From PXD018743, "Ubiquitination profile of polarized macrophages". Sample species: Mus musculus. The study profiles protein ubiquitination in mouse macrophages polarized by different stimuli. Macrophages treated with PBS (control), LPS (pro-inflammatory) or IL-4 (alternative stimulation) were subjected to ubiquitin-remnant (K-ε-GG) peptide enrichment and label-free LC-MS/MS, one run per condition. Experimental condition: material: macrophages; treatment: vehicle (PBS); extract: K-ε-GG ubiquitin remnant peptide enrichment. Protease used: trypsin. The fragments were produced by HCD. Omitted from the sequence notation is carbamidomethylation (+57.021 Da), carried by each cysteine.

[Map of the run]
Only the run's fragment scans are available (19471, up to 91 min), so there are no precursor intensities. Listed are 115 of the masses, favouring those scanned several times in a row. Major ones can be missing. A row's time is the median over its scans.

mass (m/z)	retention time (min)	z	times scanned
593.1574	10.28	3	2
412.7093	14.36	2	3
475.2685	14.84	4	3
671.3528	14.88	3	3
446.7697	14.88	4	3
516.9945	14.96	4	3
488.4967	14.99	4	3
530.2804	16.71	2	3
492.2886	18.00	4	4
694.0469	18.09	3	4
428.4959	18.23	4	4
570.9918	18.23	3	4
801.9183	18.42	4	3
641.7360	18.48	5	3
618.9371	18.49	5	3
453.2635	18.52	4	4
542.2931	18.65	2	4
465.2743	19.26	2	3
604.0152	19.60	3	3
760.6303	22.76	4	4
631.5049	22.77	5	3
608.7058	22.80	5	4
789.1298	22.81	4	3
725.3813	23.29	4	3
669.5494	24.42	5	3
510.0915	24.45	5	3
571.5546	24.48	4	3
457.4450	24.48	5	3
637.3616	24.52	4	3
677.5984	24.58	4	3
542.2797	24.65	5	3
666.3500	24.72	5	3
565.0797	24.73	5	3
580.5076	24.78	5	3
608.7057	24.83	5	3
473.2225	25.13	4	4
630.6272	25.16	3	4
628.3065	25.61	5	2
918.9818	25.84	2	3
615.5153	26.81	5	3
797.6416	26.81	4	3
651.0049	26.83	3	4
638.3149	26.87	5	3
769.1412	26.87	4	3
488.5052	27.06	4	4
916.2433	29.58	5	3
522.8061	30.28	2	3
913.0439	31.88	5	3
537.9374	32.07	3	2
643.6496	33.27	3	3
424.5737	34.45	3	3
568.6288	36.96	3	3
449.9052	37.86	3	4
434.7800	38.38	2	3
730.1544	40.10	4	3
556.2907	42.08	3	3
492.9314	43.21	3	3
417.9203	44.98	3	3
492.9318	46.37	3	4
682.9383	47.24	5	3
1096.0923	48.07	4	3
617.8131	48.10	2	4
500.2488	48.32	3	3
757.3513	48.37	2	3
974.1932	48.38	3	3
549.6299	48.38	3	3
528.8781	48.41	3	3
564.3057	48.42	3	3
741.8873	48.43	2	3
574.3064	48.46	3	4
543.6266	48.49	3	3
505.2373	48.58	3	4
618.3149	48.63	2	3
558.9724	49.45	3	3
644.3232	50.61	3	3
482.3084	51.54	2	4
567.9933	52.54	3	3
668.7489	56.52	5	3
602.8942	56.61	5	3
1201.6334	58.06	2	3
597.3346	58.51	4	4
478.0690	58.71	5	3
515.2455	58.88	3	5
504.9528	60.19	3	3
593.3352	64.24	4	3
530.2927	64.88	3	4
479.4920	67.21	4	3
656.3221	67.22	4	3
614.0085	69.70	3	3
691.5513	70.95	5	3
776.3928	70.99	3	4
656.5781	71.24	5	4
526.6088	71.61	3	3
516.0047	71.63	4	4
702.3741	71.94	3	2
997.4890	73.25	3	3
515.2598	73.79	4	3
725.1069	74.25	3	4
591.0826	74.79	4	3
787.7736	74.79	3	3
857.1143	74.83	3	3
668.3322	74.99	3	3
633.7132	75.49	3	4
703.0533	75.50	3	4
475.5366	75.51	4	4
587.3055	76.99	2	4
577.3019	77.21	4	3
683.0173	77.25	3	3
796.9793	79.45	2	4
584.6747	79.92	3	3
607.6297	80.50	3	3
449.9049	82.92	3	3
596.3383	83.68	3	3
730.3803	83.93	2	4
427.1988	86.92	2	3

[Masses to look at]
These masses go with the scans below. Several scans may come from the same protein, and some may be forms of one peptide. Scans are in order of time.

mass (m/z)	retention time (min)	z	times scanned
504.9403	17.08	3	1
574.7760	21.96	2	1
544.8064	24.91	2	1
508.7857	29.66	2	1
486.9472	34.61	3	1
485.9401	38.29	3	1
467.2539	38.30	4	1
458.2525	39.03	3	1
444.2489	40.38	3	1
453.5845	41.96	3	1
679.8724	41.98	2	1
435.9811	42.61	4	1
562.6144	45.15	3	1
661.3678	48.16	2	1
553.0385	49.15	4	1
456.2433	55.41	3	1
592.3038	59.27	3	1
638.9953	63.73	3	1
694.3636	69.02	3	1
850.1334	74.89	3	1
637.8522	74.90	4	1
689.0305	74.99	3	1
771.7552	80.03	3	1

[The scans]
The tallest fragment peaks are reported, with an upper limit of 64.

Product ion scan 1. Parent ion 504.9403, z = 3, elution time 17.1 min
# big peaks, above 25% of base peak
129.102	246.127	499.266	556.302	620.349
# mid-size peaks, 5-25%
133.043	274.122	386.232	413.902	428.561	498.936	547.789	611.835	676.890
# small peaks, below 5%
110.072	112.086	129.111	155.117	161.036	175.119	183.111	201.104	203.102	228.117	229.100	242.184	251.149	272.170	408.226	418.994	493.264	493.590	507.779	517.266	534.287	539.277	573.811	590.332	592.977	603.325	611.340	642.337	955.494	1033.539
Peak assignments: 175.119 y1; 272.170 y2; 386.232 y5^2+; 507.779 y7^2+; 556.302 y8^2+; 620.349 y9^2+; 413.902 y9^3+; 676.890 y10^2+; 274.122 b2; 499.266 b4; 547.789 y8-NH3^2+; 611.340 y9-H2O^2+; 611.835 y9-NH3^2+; 133.043 a1; 246.127 a2; 498.936 prec-H2O^3+; 242.184 int(IK); 112.086 immonium R-NH3
Top hit: CIKPNETK[GG]RPR
Conf.: 99%
Close rivals: n/a
Protein: Unconventional myosin-If (Myo1f, P70248)

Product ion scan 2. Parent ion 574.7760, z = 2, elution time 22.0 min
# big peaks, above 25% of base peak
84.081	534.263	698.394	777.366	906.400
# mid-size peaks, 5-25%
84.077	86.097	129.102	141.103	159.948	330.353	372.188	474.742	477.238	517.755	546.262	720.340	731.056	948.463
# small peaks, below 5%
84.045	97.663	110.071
Peak assignments: 477.238 y5; 534.263 y6; 720.340 y7; 777.366 y8; 906.400 y9; 372.188 b2; 84.045 immonium E-H2O
Top hit: K[GG]EGWGGGSTR
Conf.: 99%
Close rivals: n/a
Protein: a variant or close relative of Unconventional myosin-If (Myo1f, P70248)

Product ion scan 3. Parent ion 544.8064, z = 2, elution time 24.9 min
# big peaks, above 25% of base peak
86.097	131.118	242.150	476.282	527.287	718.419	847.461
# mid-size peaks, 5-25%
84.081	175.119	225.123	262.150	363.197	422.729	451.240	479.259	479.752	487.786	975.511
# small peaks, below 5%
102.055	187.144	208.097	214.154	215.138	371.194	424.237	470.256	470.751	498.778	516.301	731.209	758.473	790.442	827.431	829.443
Peak assignments: 175.119 y1; 262.150 y2; 363.197 y3; 476.282 y4; 718.419 y5; 847.461 y6; 424.237 y6^2+; 975.511 y7; 242.150 b2; 371.194 b3; 479.259 y7-H2O^2+; 479.752 y7-NH3^2+; 225.123 b2-NH3; 214.154 a2; 187.144 int(LT-CO); 215.138 int(LT); 86.097 immonium L/I; 102.055 immonium E
Top hit: LQEK[GG]LTSR
Conf.: 99%
Close rivals: n/a
Protein: Unconventional myosin-If (Myo1f, P70248)

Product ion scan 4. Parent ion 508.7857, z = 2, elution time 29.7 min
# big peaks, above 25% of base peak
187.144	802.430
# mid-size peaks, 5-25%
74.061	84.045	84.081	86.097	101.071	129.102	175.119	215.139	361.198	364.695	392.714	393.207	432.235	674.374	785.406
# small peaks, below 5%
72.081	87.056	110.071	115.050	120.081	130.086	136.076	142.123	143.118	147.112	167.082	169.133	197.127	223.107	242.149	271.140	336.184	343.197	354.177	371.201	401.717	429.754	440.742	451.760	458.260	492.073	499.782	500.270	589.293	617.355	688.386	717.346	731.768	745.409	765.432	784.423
Peak assignments: 175.119 y1; 361.198 y2; 432.235 y3; 674.374 y4; 802.430 y5; 401.717 y5^2+; 458.260 y6^2+; 215.139 b2; 343.197 b3; 785.406 y5-NH3; 393.207 y5-NH3^2+; 197.127 b2-H2O; 74.061 a1; 187.144 a2; 499.782 prec-H2O^2+; 500.270 prec-NH3^2+; 242.149 int(IQ); 371.201 int(QK[GG]); 84.045 immonium Q-NH3; 86.097 immonium L/I; 101.071 immonium Q
Top hit: TIQK[GG]AWR
Conf.: 99%
Close rivals: n/a
Protein: Unconventional myosin-If (Myo1f, P70248)

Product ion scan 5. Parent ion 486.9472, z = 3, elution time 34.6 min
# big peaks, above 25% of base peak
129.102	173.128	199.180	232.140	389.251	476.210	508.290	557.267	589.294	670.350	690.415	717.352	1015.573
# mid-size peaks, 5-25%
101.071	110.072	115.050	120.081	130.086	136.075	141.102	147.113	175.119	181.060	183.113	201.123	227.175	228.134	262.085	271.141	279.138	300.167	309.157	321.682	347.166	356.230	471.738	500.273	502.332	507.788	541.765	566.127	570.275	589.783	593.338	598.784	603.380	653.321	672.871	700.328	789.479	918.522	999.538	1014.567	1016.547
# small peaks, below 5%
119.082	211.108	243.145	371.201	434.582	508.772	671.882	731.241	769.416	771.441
Peak assignments: 147.113 y1; 389.251 y2; 502.332 y3; 603.380 y4; 690.415 y5; 789.479 y6; 557.267 b5; 279.138 b5^2+; 670.350 b6; 769.416 b7; 129.102 y1-H2O; 130.086 y1-NH3; 120.081 b2-H2O^2+; 653.321 b6-NH3; 101.071 immonium Q
Top hit: KQANDLVSTLK[GG]K
Conf.: 98%
Close rivals: n/a
Protein: Unconventional myosin-If (Myo1f, P70248)

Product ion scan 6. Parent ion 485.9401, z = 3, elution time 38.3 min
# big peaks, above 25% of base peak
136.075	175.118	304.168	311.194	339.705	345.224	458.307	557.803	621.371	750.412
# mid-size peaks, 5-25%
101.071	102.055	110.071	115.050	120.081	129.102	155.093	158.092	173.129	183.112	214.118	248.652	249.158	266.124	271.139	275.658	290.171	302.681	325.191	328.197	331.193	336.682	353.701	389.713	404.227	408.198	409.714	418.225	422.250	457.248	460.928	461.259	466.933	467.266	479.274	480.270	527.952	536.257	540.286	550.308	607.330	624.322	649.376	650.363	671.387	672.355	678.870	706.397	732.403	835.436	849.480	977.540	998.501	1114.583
Peak assignments: 175.118 y1; 345.224 y3; 458.307 y4; 621.371 y5; 750.412 y6; 849.480 y7; 977.540 y8; 557.803 y9^2+; 678.870 y10^2+; 479.274 b3; 607.330 b4; 304.168 b4^2+; 706.397 b5; 353.701 b5^2+; 835.436 b6; 418.225 b6^2+; 998.501 b7; 158.092 y1-NH3; 328.197 y3-NH3; 732.403 y6-H2O; 461.259 b3-H2O; 409.714 b6-NH3^2+; 266.124 int(HQ); 101.071 immonium Q; 102.055 immonium E; 110.071 immonium H; 136.075 immonium Y
Top hit: VK[GG]HQVEYLGLR
Conf.: 99%
Close rivals: n/a
Protein: Unconventional myosin-If (Myo1f, P70248)

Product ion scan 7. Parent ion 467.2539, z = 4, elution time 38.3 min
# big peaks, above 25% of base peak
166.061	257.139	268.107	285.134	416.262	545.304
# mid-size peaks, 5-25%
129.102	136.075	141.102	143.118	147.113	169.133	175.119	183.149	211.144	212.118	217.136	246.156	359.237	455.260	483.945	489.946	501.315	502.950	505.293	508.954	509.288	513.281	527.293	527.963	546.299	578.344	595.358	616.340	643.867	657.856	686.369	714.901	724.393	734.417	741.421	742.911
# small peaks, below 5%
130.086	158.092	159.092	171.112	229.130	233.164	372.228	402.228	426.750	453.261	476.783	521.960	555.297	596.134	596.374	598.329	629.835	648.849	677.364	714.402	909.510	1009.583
Peak assignments: no ion series assigned
Top hit: unknown

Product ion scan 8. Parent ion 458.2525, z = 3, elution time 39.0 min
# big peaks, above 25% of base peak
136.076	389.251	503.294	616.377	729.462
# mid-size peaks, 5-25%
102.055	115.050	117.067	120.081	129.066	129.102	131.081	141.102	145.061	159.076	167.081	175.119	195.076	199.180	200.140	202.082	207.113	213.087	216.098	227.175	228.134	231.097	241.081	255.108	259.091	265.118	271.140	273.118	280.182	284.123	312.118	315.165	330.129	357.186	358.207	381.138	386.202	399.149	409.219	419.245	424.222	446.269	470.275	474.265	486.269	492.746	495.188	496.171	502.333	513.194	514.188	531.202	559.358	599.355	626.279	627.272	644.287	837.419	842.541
Peak assignments: 389.251 y2; 503.294 y3; 616.377 y4; 729.462 y5; 842.541 y6; 259.091 b2; 330.129 b3; 531.202 b5; 644.287 b6; 129.102 y1-H2O; 486.269 y3-NH3; 599.355 y4-NH3; 241.081 b2-H2O; 312.118 b3-H2O; 399.149 b4-H2O; 513.194 b5-H2O; 626.279 b6-H2O; 102.055 a1; 231.097 a2; 131.081 int(AS-CO); 159.076 int(AS); 199.180 int(IL-CO); 200.140 int(NI-CO); 202.082 int(SN); 227.175 int(IL); 228.134 int(NI); 255.108 int(ASN-H2O); 273.118 int(ASN); 315.165 int(SNI); 357.186 int(NK[GG]); 386.202 int(ASNI); 470.275 int(LNK[GG])
Top hit: EEASNILLNK[GG]K
Conf.: 95%
Close rivals: n/a
Protein: Unconventional myosin-If (Myo1f, P70248)

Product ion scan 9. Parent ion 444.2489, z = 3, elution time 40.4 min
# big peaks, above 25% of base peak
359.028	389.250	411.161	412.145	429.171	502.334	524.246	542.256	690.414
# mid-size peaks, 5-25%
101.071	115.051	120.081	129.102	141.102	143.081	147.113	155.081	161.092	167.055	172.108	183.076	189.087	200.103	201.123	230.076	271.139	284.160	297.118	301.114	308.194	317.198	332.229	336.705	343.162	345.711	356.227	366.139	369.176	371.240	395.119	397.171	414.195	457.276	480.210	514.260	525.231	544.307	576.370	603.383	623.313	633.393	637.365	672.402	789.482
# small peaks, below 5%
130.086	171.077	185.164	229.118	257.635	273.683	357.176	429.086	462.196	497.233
Against scan 5, the neutral mass is about 128.09 Da lighter. Recurring here: scan 5's y1, y2, y3, y4, y5 and y6. Shifted by that mass: scan 5's b5 to 429.171 (b4 here), b6 to 542.256 (b5 here).
Peak assignments: 147.113 y1; 389.250 y2; 502.334 y3; 603.383 y4; 690.414 y5; 345.711 y5^2+; 789.482 y6; 200.103 b2; 429.171 b4; 542.256 b5; 129.102 y1-H2O; 130.086 y1-NH3; 371.240 y2-H2O; 672.402 y5-H2O; 336.705 y5-H2O^2+; 183.076 b2-NH3; 297.118 b3-NH3; 411.161 b4-H2O; 412.145 b4-NH3; 524.246 b5-H2O; 525.231 b5-NH3; 623.313 b6-H2O; 101.071 a1; 172.108 a2; 514.260 a5; 161.092 int(ST-CO); 171.077 int(ST-H2O); 189.087 int(ST); 201.123 int(DL-CO); 229.118 int(DL); 230.076 int(ND); 301.114 int(AND); 343.162 int(NDL); 356.227 int(LK[GG]); 414.195 int(ANDL); 457.276 int(TLK[GG]); 544.307 int(STLK[GG])
Top hit: QANDLVSTLK[GG]K
Conf.: 99%
Close rivals: n/a
Protein: Unconventional myosin-If (Myo1f, P70248)

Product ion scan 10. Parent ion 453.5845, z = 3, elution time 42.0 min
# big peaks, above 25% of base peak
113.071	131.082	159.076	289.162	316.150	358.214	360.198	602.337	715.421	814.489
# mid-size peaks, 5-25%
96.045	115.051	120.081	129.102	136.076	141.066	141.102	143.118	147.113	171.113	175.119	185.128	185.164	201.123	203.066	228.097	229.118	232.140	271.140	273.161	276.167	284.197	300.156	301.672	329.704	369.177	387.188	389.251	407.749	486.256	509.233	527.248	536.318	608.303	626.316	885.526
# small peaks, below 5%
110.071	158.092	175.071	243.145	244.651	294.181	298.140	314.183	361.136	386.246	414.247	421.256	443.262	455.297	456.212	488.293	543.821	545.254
Peak assignments: 175.119 y1; 232.140 y2; 289.162 y3; 360.198 y4; 602.337 y5; 301.672 y5^2+; 715.421 y6; 358.214 y6^2+; 814.489 y7; 407.749 y7^2+; 885.526 y8; 443.262 y8^2+; 159.076 b2; 361.136 b4; 545.254 b6; 158.092 y1-NH3; 141.066 b2-H2O; 228.097 b3-H2O; 456.212 b5-H2O; 527.248 b6-H2O; 626.316 b7-H2O; 131.082 a2; 115.051 int(GG); 143.118 int(AV-CO); 171.113 int(AV); 175.071 int(SD-CO); 185.128 int(LA); 201.123 int(DL-CO); 203.066 int(SD); 229.118 int(DL); 284.197 int(LAV); 298.140 int(SDL-H2O); 300.156 int(DLA); 314.183 int(K[GG]A); 316.150 int(SDL); 387.188 int(SDLA); 455.297 int(VLK[GG])
Top hit: GTSDLAVLK[GG]AGGR
Conf.: 99%
Close rivals: n/a
Protein: a variant or close relative of Unconventional myosin-If (Myo1f, P70248)

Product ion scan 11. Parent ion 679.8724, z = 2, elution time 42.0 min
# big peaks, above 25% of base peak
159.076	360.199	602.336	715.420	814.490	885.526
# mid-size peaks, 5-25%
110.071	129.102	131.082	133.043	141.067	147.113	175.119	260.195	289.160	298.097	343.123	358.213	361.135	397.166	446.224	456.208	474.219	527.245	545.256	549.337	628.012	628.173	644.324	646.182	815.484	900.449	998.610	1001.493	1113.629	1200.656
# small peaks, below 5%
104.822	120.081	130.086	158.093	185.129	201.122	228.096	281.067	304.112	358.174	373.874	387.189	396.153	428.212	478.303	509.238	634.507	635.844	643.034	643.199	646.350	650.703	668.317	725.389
The same neutral mass as scan 10, at another charge and at about the same time. Recurring here: scan 10's y1, y3, y4, y5, y6, y6^2+, y7 and y8.
Peak assignments: 175.119 y1; 289.160 y3; 360.199 y4; 602.336 y5; 715.420 y6; 358.213 y6^2+; 814.490 y7; 885.526 y8; 998.610 y9; 1113.629 y10; 159.076 b2; 361.135 b4; 474.219 b5; 545.256 b6; 644.324 b7; 158.093 y1-NH3; 141.067 b2-H2O; 228.096 b3-H2O; 343.123 b4-H2O; 456.208 b5-H2O; 527.245 b6-H2O; 131.082 a2; 446.224 a5; 185.129 int(LA); 304.112 int(TSD); 387.189 int(SDLA)
Top hit: GTSDLAVLK[GG]AGGR
Conf.: 99%
Close rivals: n/a
Protein: a variant or close relative of Unconventional myosin-If (Myo1f, P70248)

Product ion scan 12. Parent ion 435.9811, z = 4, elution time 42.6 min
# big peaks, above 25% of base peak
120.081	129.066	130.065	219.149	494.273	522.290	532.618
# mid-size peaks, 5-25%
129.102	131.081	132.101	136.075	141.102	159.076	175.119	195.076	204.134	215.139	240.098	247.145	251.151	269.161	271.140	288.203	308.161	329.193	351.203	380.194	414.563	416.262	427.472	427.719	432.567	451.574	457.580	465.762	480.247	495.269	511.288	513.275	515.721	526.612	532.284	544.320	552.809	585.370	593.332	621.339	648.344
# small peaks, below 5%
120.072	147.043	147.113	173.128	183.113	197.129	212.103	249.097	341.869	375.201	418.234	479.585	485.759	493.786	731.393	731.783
Peak assignments: 132.101 y1; 269.161 y2; 511.288 y4; 648.344 y5; 375.201 y6^2+; 552.809 y8^2+; 621.339 y9^2+; 414.563 y9^3+; 457.580 y10^3+; 495.269 y11^3+; 251.151 y2-H2O; 247.145 y4-H2O^2+; 731.393 y6-H2O; 240.098 b2-H2O
Top hit: EQLEHIK[GG]THELHL
Conf.: 99%
Close rivals: n/a
Protein: Tyrosine-protein kinase CSK (Csk, P41241)

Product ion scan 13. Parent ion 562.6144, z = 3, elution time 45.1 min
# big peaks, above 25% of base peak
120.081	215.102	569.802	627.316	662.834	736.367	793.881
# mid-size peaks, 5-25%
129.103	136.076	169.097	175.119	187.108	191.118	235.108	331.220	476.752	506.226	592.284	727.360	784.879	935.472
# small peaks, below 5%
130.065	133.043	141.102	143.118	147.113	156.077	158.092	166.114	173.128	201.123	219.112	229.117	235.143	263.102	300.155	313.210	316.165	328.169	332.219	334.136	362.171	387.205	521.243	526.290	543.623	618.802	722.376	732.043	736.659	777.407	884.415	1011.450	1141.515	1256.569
Peak assignments: 175.119 y1; 331.220 y2; 166.114 y2^2+; 476.752 y6^2+; 526.290 y7^2+; 569.802 y8^2+; 627.316 y9^2+; 662.834 y10^2+; 736.367 y11^2+; 793.881 y12^2+; 215.102 b2; 362.171 b3; 158.092 y1-NH3; 313.210 y2-H2O; 592.284 y4-NH3; 935.472 y6-NH3; 618.802 y9-NH3^2+; 727.360 y11-H2O^2+; 784.879 y12-H2O^2+; 187.108 a2; 173.128 int(VT-CO); 191.118 int(FA-CO); 201.123 int(VT); 219.112 int(FA); 235.108 int(DF-CO); 263.102 int(DF); 120.081 immonium F; 136.076 immonium Y
Top hit: VDFADSVTK[GG]YDRR
Conf.: 99%
Close rivals: n/a
Protein: Unconventional myosin-If (Myo1f, P70248)

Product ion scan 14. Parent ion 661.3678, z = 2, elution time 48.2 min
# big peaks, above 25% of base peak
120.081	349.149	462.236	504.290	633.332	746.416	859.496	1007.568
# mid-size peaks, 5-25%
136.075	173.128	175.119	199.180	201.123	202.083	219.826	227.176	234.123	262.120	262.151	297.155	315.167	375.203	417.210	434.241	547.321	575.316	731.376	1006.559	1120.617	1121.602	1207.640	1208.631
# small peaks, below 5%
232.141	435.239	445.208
Peak assignments: 175.119 y1; 262.151 y2; 504.290 y3; 633.332 y4; 746.416 y5; 859.496 y6; 1006.559 y7; 1120.617 y8; 1207.640 y9; 201.123 b2; 315.167 b3; 462.236 b4; 575.316 b5; 297.155 b3-H2O; 445.208 b4-NH3; 173.128 a2; 434.241 a4; 547.321 a5; 199.180 int(LL-CO); 202.083 int(SN); 227.176 int(LL); 234.123 int(NF-CO); 262.120 int(NF); 349.149 int(SNF); 375.203 int(NFL); 120.081 immonium F; 1007.568 y7 isotope
Top hit: ISNFLLEK[GG]SR at M+1
Conf.: 99%
Close rivals: n/a
Protein: Unconventional myosin-If (Myo1f, P70248) (or a close relative)

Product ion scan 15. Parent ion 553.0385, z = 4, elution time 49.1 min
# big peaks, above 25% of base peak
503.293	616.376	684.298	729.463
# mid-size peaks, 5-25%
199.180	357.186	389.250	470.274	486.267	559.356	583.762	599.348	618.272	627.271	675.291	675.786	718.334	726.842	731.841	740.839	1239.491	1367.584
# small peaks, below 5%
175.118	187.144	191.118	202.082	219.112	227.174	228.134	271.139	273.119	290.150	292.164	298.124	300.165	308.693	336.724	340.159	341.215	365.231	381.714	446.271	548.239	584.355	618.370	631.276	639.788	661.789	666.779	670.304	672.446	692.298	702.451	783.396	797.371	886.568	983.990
Against scan 8, the neutral mass is about 836.39 Da heavier. Recurring here: scan 8's y2, y3, y4 and y5. Shifted by that mass: that scan's b5 to 1367.584 (b11 here).
Peak assignments: 389.250 y2; 503.293 y3; 616.376 y4; 308.693 y4^2+; 729.463 y5; 365.231 y5^2+; 292.164 b2; 548.239 b8^2+; 583.762 b9^2+; 627.271 b10^2+; 1367.584 b11; 684.298 b11^2+; 740.839 b12^2+; 797.371 b13^2+; 486.267 y3-NH3; 599.348 y4-NH3; 618.272 b10-H2O^2+; 675.291 b11-H2O^2+; 675.786 b11-NH3^2+; 731.841 b12-H2O^2+; 199.180 int(IL-CO); 202.082 int(SN); 227.174 int(IL); 228.134 int(NI); 273.119 int(ASN); 341.215 int(NIL); 357.186 int(NK[GG]); 470.274 int(LNK[GG])
Top hit: KYEEMREEASNILLNK[GG]K
Conf.: 95%
Close rivals: n/a
Protein: Unconventional myosin-If (Myo1f, P70248)

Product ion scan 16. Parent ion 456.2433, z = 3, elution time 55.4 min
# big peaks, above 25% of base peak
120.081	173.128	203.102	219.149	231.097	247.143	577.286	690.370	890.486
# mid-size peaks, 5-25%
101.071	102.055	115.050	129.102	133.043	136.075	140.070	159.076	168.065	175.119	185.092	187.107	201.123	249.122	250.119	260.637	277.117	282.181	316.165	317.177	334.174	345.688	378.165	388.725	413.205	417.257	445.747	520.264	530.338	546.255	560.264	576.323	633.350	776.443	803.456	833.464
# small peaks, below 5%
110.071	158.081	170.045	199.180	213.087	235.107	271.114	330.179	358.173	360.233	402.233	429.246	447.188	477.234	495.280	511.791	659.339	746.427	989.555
Peak assignments: 175.119 y1; 417.257 y2; 577.286 y3; 690.370 y4; 345.688 y4^2+; 803.456 y5; 402.233 y5^2+; 890.486 y6; 445.747 y6^2+; 989.555 y7; 495.280 y7^2+; 231.097 b2; 378.165 b3; 477.234 b4; 560.264 y3-NH3; 213.087 b2-H2O; 546.255 b5-H2O; 659.339 b6-H2O; 203.102 a2; 173.128 int(SL-CO); 187.107 int(VS); 201.123 int(SL); 219.149 int(FV-CO); 247.143 int(FV); 249.122 int(EF-CO); 277.117 int(EF); 316.165 int(FVS-H2O); 334.174 int(FVS); 102.055 immonium E; 120.081 immonium F; 133.043 immonium C(cam)
Top hit: TEFVSLLCK[GG]R
Conf.: 99%
Close rivals: n/a
Protein: Unconventional myosin-If (Myo1f, P70248)

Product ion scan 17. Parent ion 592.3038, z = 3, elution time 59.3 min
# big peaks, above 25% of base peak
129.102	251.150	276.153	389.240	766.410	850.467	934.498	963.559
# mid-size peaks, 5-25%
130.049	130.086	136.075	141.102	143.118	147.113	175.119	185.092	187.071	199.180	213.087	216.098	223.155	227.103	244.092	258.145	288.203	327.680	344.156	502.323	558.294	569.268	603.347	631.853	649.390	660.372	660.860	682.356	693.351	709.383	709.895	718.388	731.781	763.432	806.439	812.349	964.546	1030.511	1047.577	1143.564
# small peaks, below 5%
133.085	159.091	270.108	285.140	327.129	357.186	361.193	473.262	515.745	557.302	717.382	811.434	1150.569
Peak assignments: 147.113 y1; 276.153 y2; 389.240 y3; 502.323 y4; 649.390 y5; 763.432 y6; 850.467 y7; 963.559 y8; 603.347 y9^2+; 631.853 y10^2+; 660.372 y11^2+; 766.410 y13^2+; 244.092 b3; 812.349 b8; 129.102 y1-H2O; 130.086 y1-NH3; 258.145 y2-H2O; 216.098 a3; 185.092 int(PD-CO); 187.071 int(GE); 213.087 int(PD); 227.103 int(EP); 270.108 int(PDG); 327.129 int(PDGG); 357.186 int(GGK[GG]); 557.302 int(K[GG]ISN); 569.268 int(PDGGK[GG])
Top hit: GGEPDGGK[GG]ISNFLLEK
Conf.: 99%
Close rivals: n/a
Protein: Unconventional myosin-If (Myo1f, P70248) (or a close relative)

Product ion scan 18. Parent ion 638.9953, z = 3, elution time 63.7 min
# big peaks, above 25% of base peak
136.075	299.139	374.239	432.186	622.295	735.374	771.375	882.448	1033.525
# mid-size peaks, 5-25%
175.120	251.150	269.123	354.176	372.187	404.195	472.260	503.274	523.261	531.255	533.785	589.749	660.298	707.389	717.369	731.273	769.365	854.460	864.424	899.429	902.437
Peak assignments: 374.239 y2; 503.274 y3; 1033.525 y8; 251.150 b2; 622.295 b6; 735.374 b7; 882.448 b8; 771.375 b14^2+; 717.369 b7-H2O; 864.424 b8-H2O; 269.123 int(PGN); 354.176 int(EK[GG]-H2O); 372.187 int(EK[GG]); 432.186 int(PGNY); 531.255 int(PGNYV); 660.298 int(PGNYVE); 136.075 immonium Y
Top hit: LHGQEGLFPGNYVEK[GG]I
Conf.: 90%
Close rivals: n/a
Protein: Unconventional myosin-If (Myo1f, P70248)

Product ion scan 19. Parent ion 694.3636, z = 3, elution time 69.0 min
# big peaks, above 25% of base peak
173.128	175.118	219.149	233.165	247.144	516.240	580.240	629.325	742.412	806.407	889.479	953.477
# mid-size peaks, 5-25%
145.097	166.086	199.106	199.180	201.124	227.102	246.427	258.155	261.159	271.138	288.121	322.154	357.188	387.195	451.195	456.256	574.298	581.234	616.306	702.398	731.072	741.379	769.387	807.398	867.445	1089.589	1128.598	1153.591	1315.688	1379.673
Peak assignments: 175.118 y1; 322.154 y2; 451.195 y3; 580.240 y4; 806.407 y6; 953.477 y7; 1153.591 y9; 1379.673 y11; 247.144 b2; 702.398 b5; 1128.598 b9; 258.155 y2-CH4SO; 387.195 y3-CH4SO; 516.240 y4-CH4SO; 889.479 y7-CH4SO; 1089.589 y9-CH4SO; 1315.688 y11-CH4SO; 629.325 b10-H2O^2+; 742.412 b12-H2O^2+; 219.149 a2; 173.128 int(SL-CO); 199.106 int(PE-CO); 201.124 int(SL); 227.102 int(PE); 233.165 int(LF-CO); 261.159 int(LF); 357.188 int(K[GG]N); 456.256 int(VK[GG]N)
Top hit: VFVK[GG]NPESLFLLEEM[Oxidation]R
Conf.: 99%
Close rivals: n/a
Protein: Unconventional myosin-If (Myo1f, P70248)

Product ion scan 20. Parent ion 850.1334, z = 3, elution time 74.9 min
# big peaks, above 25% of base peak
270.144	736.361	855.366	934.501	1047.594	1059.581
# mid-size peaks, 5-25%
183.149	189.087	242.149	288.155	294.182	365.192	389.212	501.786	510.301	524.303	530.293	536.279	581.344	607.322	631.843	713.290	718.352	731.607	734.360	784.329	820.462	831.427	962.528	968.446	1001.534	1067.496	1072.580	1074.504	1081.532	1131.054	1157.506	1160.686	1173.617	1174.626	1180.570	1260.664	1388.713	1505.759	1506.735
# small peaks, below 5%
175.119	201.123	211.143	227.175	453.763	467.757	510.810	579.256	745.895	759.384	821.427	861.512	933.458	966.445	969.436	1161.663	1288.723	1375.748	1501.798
Peak assignments: 389.212 y4; 536.279 y5; 607.322 y6; 736.361 y7; 962.528 y9; 1059.581 y10; 530.293 y10^2+; 1173.617 y11; 1260.664 y12; 1388.713 y13; 1501.798 y14; 365.192 b3; 821.427 b6; 934.501 b7; 467.757 b7^2+; 1047.594 b8; 524.303 b8^2+; 1160.686 b9; 1288.723 b10; 1375.748 b11; 201.123 y2-NH3; 718.352 y7-H2O; 831.427 y8-H2O; 183.149 int(PL-CO); 211.143 int(PL); 227.175 int(II); 242.149 int(LQ); 1174.626 y11 isotope
Top hit: VQHVK[GG]DIILQSNPLLEAFGNAK
Conf.: 99%
Close rivals: n/a
Protein: Unconventional myosin-If (Myo1f, P70248) (or a close relative)

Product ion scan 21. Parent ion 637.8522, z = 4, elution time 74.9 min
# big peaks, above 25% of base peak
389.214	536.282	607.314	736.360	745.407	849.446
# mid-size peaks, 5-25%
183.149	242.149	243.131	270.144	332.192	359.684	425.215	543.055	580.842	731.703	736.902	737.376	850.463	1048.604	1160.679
The same neutral mass as scan 20, at another charge and at about the same time. The peaks in common include that scan's b9, y4, y5, y6 and y7.
Peak assignments: 332.192 y3; 389.214 y4; 536.282 y5; 607.314 y6; 736.360 y7; 849.446 y8; 1160.679 b9; 580.842 b9^2+; 745.407 b12^2+; 736.902 b12-NH3^2+; 242.149 int(LQ); 243.131 int(LE)
Top hit: VQHVK[GG]DIILQSNPLLEAFGNAK
Conf.: 90%
Close rivals: n/a
Protein: Unconventional myosin-If (Myo1f, P70248) (or a close relative)

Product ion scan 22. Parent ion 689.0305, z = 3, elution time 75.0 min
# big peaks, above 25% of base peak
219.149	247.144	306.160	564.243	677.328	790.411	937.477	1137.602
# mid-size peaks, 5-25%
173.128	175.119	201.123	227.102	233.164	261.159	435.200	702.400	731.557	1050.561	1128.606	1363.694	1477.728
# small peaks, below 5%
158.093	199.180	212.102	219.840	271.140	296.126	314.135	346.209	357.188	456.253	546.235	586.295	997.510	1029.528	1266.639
Compared with scan 19, the neutral mass is about 16.00 Da lighter. The peaks in common include that scan's b2, b5, b9 and y1. Moved by the same mass: that scan's y2 to 306.160, y3 to 435.200, y4 to 564.243, y6 to 790.411, y7 to 937.477.
Peak assignments: 175.119 y1; 306.160 y2; 435.200 y3; 564.243 y4; 677.328 y5; 790.411 y6; 937.477 y7; 1050.561 y8; 1137.602 y9; 1266.639 y10; 1363.694 y11; 1477.728 y12; 247.144 b2; 346.209 b3; 702.400 b5; 1128.606 b9; 158.093 y1-NH3; 546.235 y4-H2O; 997.510 b8-H2O; 219.149 a2; 173.128 int(SL-CO); 201.123 int(SL); 212.102 int(NP); 227.102 int(PE); 233.164 int(LF-CO); 261.159 int(LF); 296.126 int(PES-H2O); 314.135 int(PES); 357.188 int(K[GG]N); 456.253 int(VK[GG]N)
Top hit: VFVK[GG]NPESLFLLEEMR
Conf.: 99%
Close rivals: n/a
Protein: Unconventional myosin-If (Myo1f, P70248)

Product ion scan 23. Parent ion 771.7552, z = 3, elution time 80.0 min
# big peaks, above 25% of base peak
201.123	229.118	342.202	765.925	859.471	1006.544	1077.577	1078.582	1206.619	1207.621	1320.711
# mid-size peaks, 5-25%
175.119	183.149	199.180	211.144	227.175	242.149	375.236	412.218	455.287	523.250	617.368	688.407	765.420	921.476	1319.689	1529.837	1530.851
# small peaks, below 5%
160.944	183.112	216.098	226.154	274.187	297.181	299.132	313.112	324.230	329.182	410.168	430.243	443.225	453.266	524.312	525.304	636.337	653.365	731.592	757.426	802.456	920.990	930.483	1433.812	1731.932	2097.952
Peak assignments: 175.119 y1; 274.187 y2; 375.236 y3; 617.368 y4; 688.407 y5; 802.456 y6; 859.471 y7; 430.243 y7^2+; 1006.544 y8; 1077.577 y9; 1206.619 y10; 1319.689 y11; 1529.837 y13; 765.420 y13^2+; 229.118 b2; 342.202 b3; 455.287 b4; 920.990 y16-H2O^2+; 921.476 y16-NH3^2+; 201.123 a2; 183.149 int(PL-CO); 199.180 int(II-CO); 211.144 int(PL); 216.098 int(QS); 227.175 int(II); 242.149 int(LQ); 299.132 int(SNP); 324.230 int(PLL); 329.182 int(LQS); 412.218 int(SNPL); 443.225 int(LQSN); 1078.582 y9 isotope; 1207.621 y10 isotope; 1530.851 y13 isotope
Top hit: DIILQSNPLLEAFGNAK[GG]TVR
Conf.: 99%
Close rivals: n/a
Protein: Unconventional myosin-If (Myo1f, P70248) (or a close relative)

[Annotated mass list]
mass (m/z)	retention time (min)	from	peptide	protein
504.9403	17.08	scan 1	CIKPNETK[GG]RPR	Myo1f
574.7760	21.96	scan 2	K[GG]EGWGGGSTR	a variant or close relative of Myo1f
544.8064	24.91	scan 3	LQEK[GG]LTSR	Myo1f
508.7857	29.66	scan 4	TIQK[GG]AWR	Myo1f
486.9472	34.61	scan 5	KQANDLVSTLK[GG]K	Myo1f
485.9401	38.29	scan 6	VK[GG]HQVEYLGLR	Myo1f
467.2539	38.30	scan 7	unlabelled	-
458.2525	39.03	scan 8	EEASNILLNK[GG]K	Myo1f
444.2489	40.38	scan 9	QANDLVSTLK[GG]K	Myo1f
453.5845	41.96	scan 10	GTSDLAVLK[GG]AGGR	a variant or close relative of Myo1f
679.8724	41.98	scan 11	GTSDLAVLK[GG]AGGR	a variant or close relative of Myo1f
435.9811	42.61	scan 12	EQLEHIK[GG]THELHL	Csk
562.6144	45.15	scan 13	VDFADSVTK[GG]YDRR	Myo1f
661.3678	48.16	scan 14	ISNFLLEK[GG]SR at M+1	Myo1f (or a close relative)
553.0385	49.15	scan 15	KYEEMREEASNILLNK[GG]K	Myo1f
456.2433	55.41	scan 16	TEFVSLLCK[GG]R	Myo1f
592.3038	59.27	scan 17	GGEPDGGK[GG]ISNFLLEK	Myo1f (or a close relative)
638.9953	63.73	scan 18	LHGQEGLFPGNYVEK[GG]I	Myo1f
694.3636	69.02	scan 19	VFVK[GG]NPESLFLLEEM[Oxidation]R	Myo1f
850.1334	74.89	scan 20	VQHVK[GG]DIILQSNPLLEAFGNAK	Myo1f (or a close relative)
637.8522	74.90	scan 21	VQHVK[GG]DIILQSNPLLEAFGNAK	Myo1f (or a close relative)
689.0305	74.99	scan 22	VFVK[GG]NPESLFLLEEMR	Myo1f
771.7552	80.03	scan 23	DIILQSNPLLEAFGNAK[GG]TVR	Myo1f (or a close relative)

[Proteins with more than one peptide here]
- Scans 1, 2, 3, 4, 5, 6, 8, 9, 10, 11, 13, 14, 15, 16, 17, 18, 19, 20, 21, 22 and 23: 18 peptides of Unconventional myosin-If (Myo1f, P70248) or of its close relatives.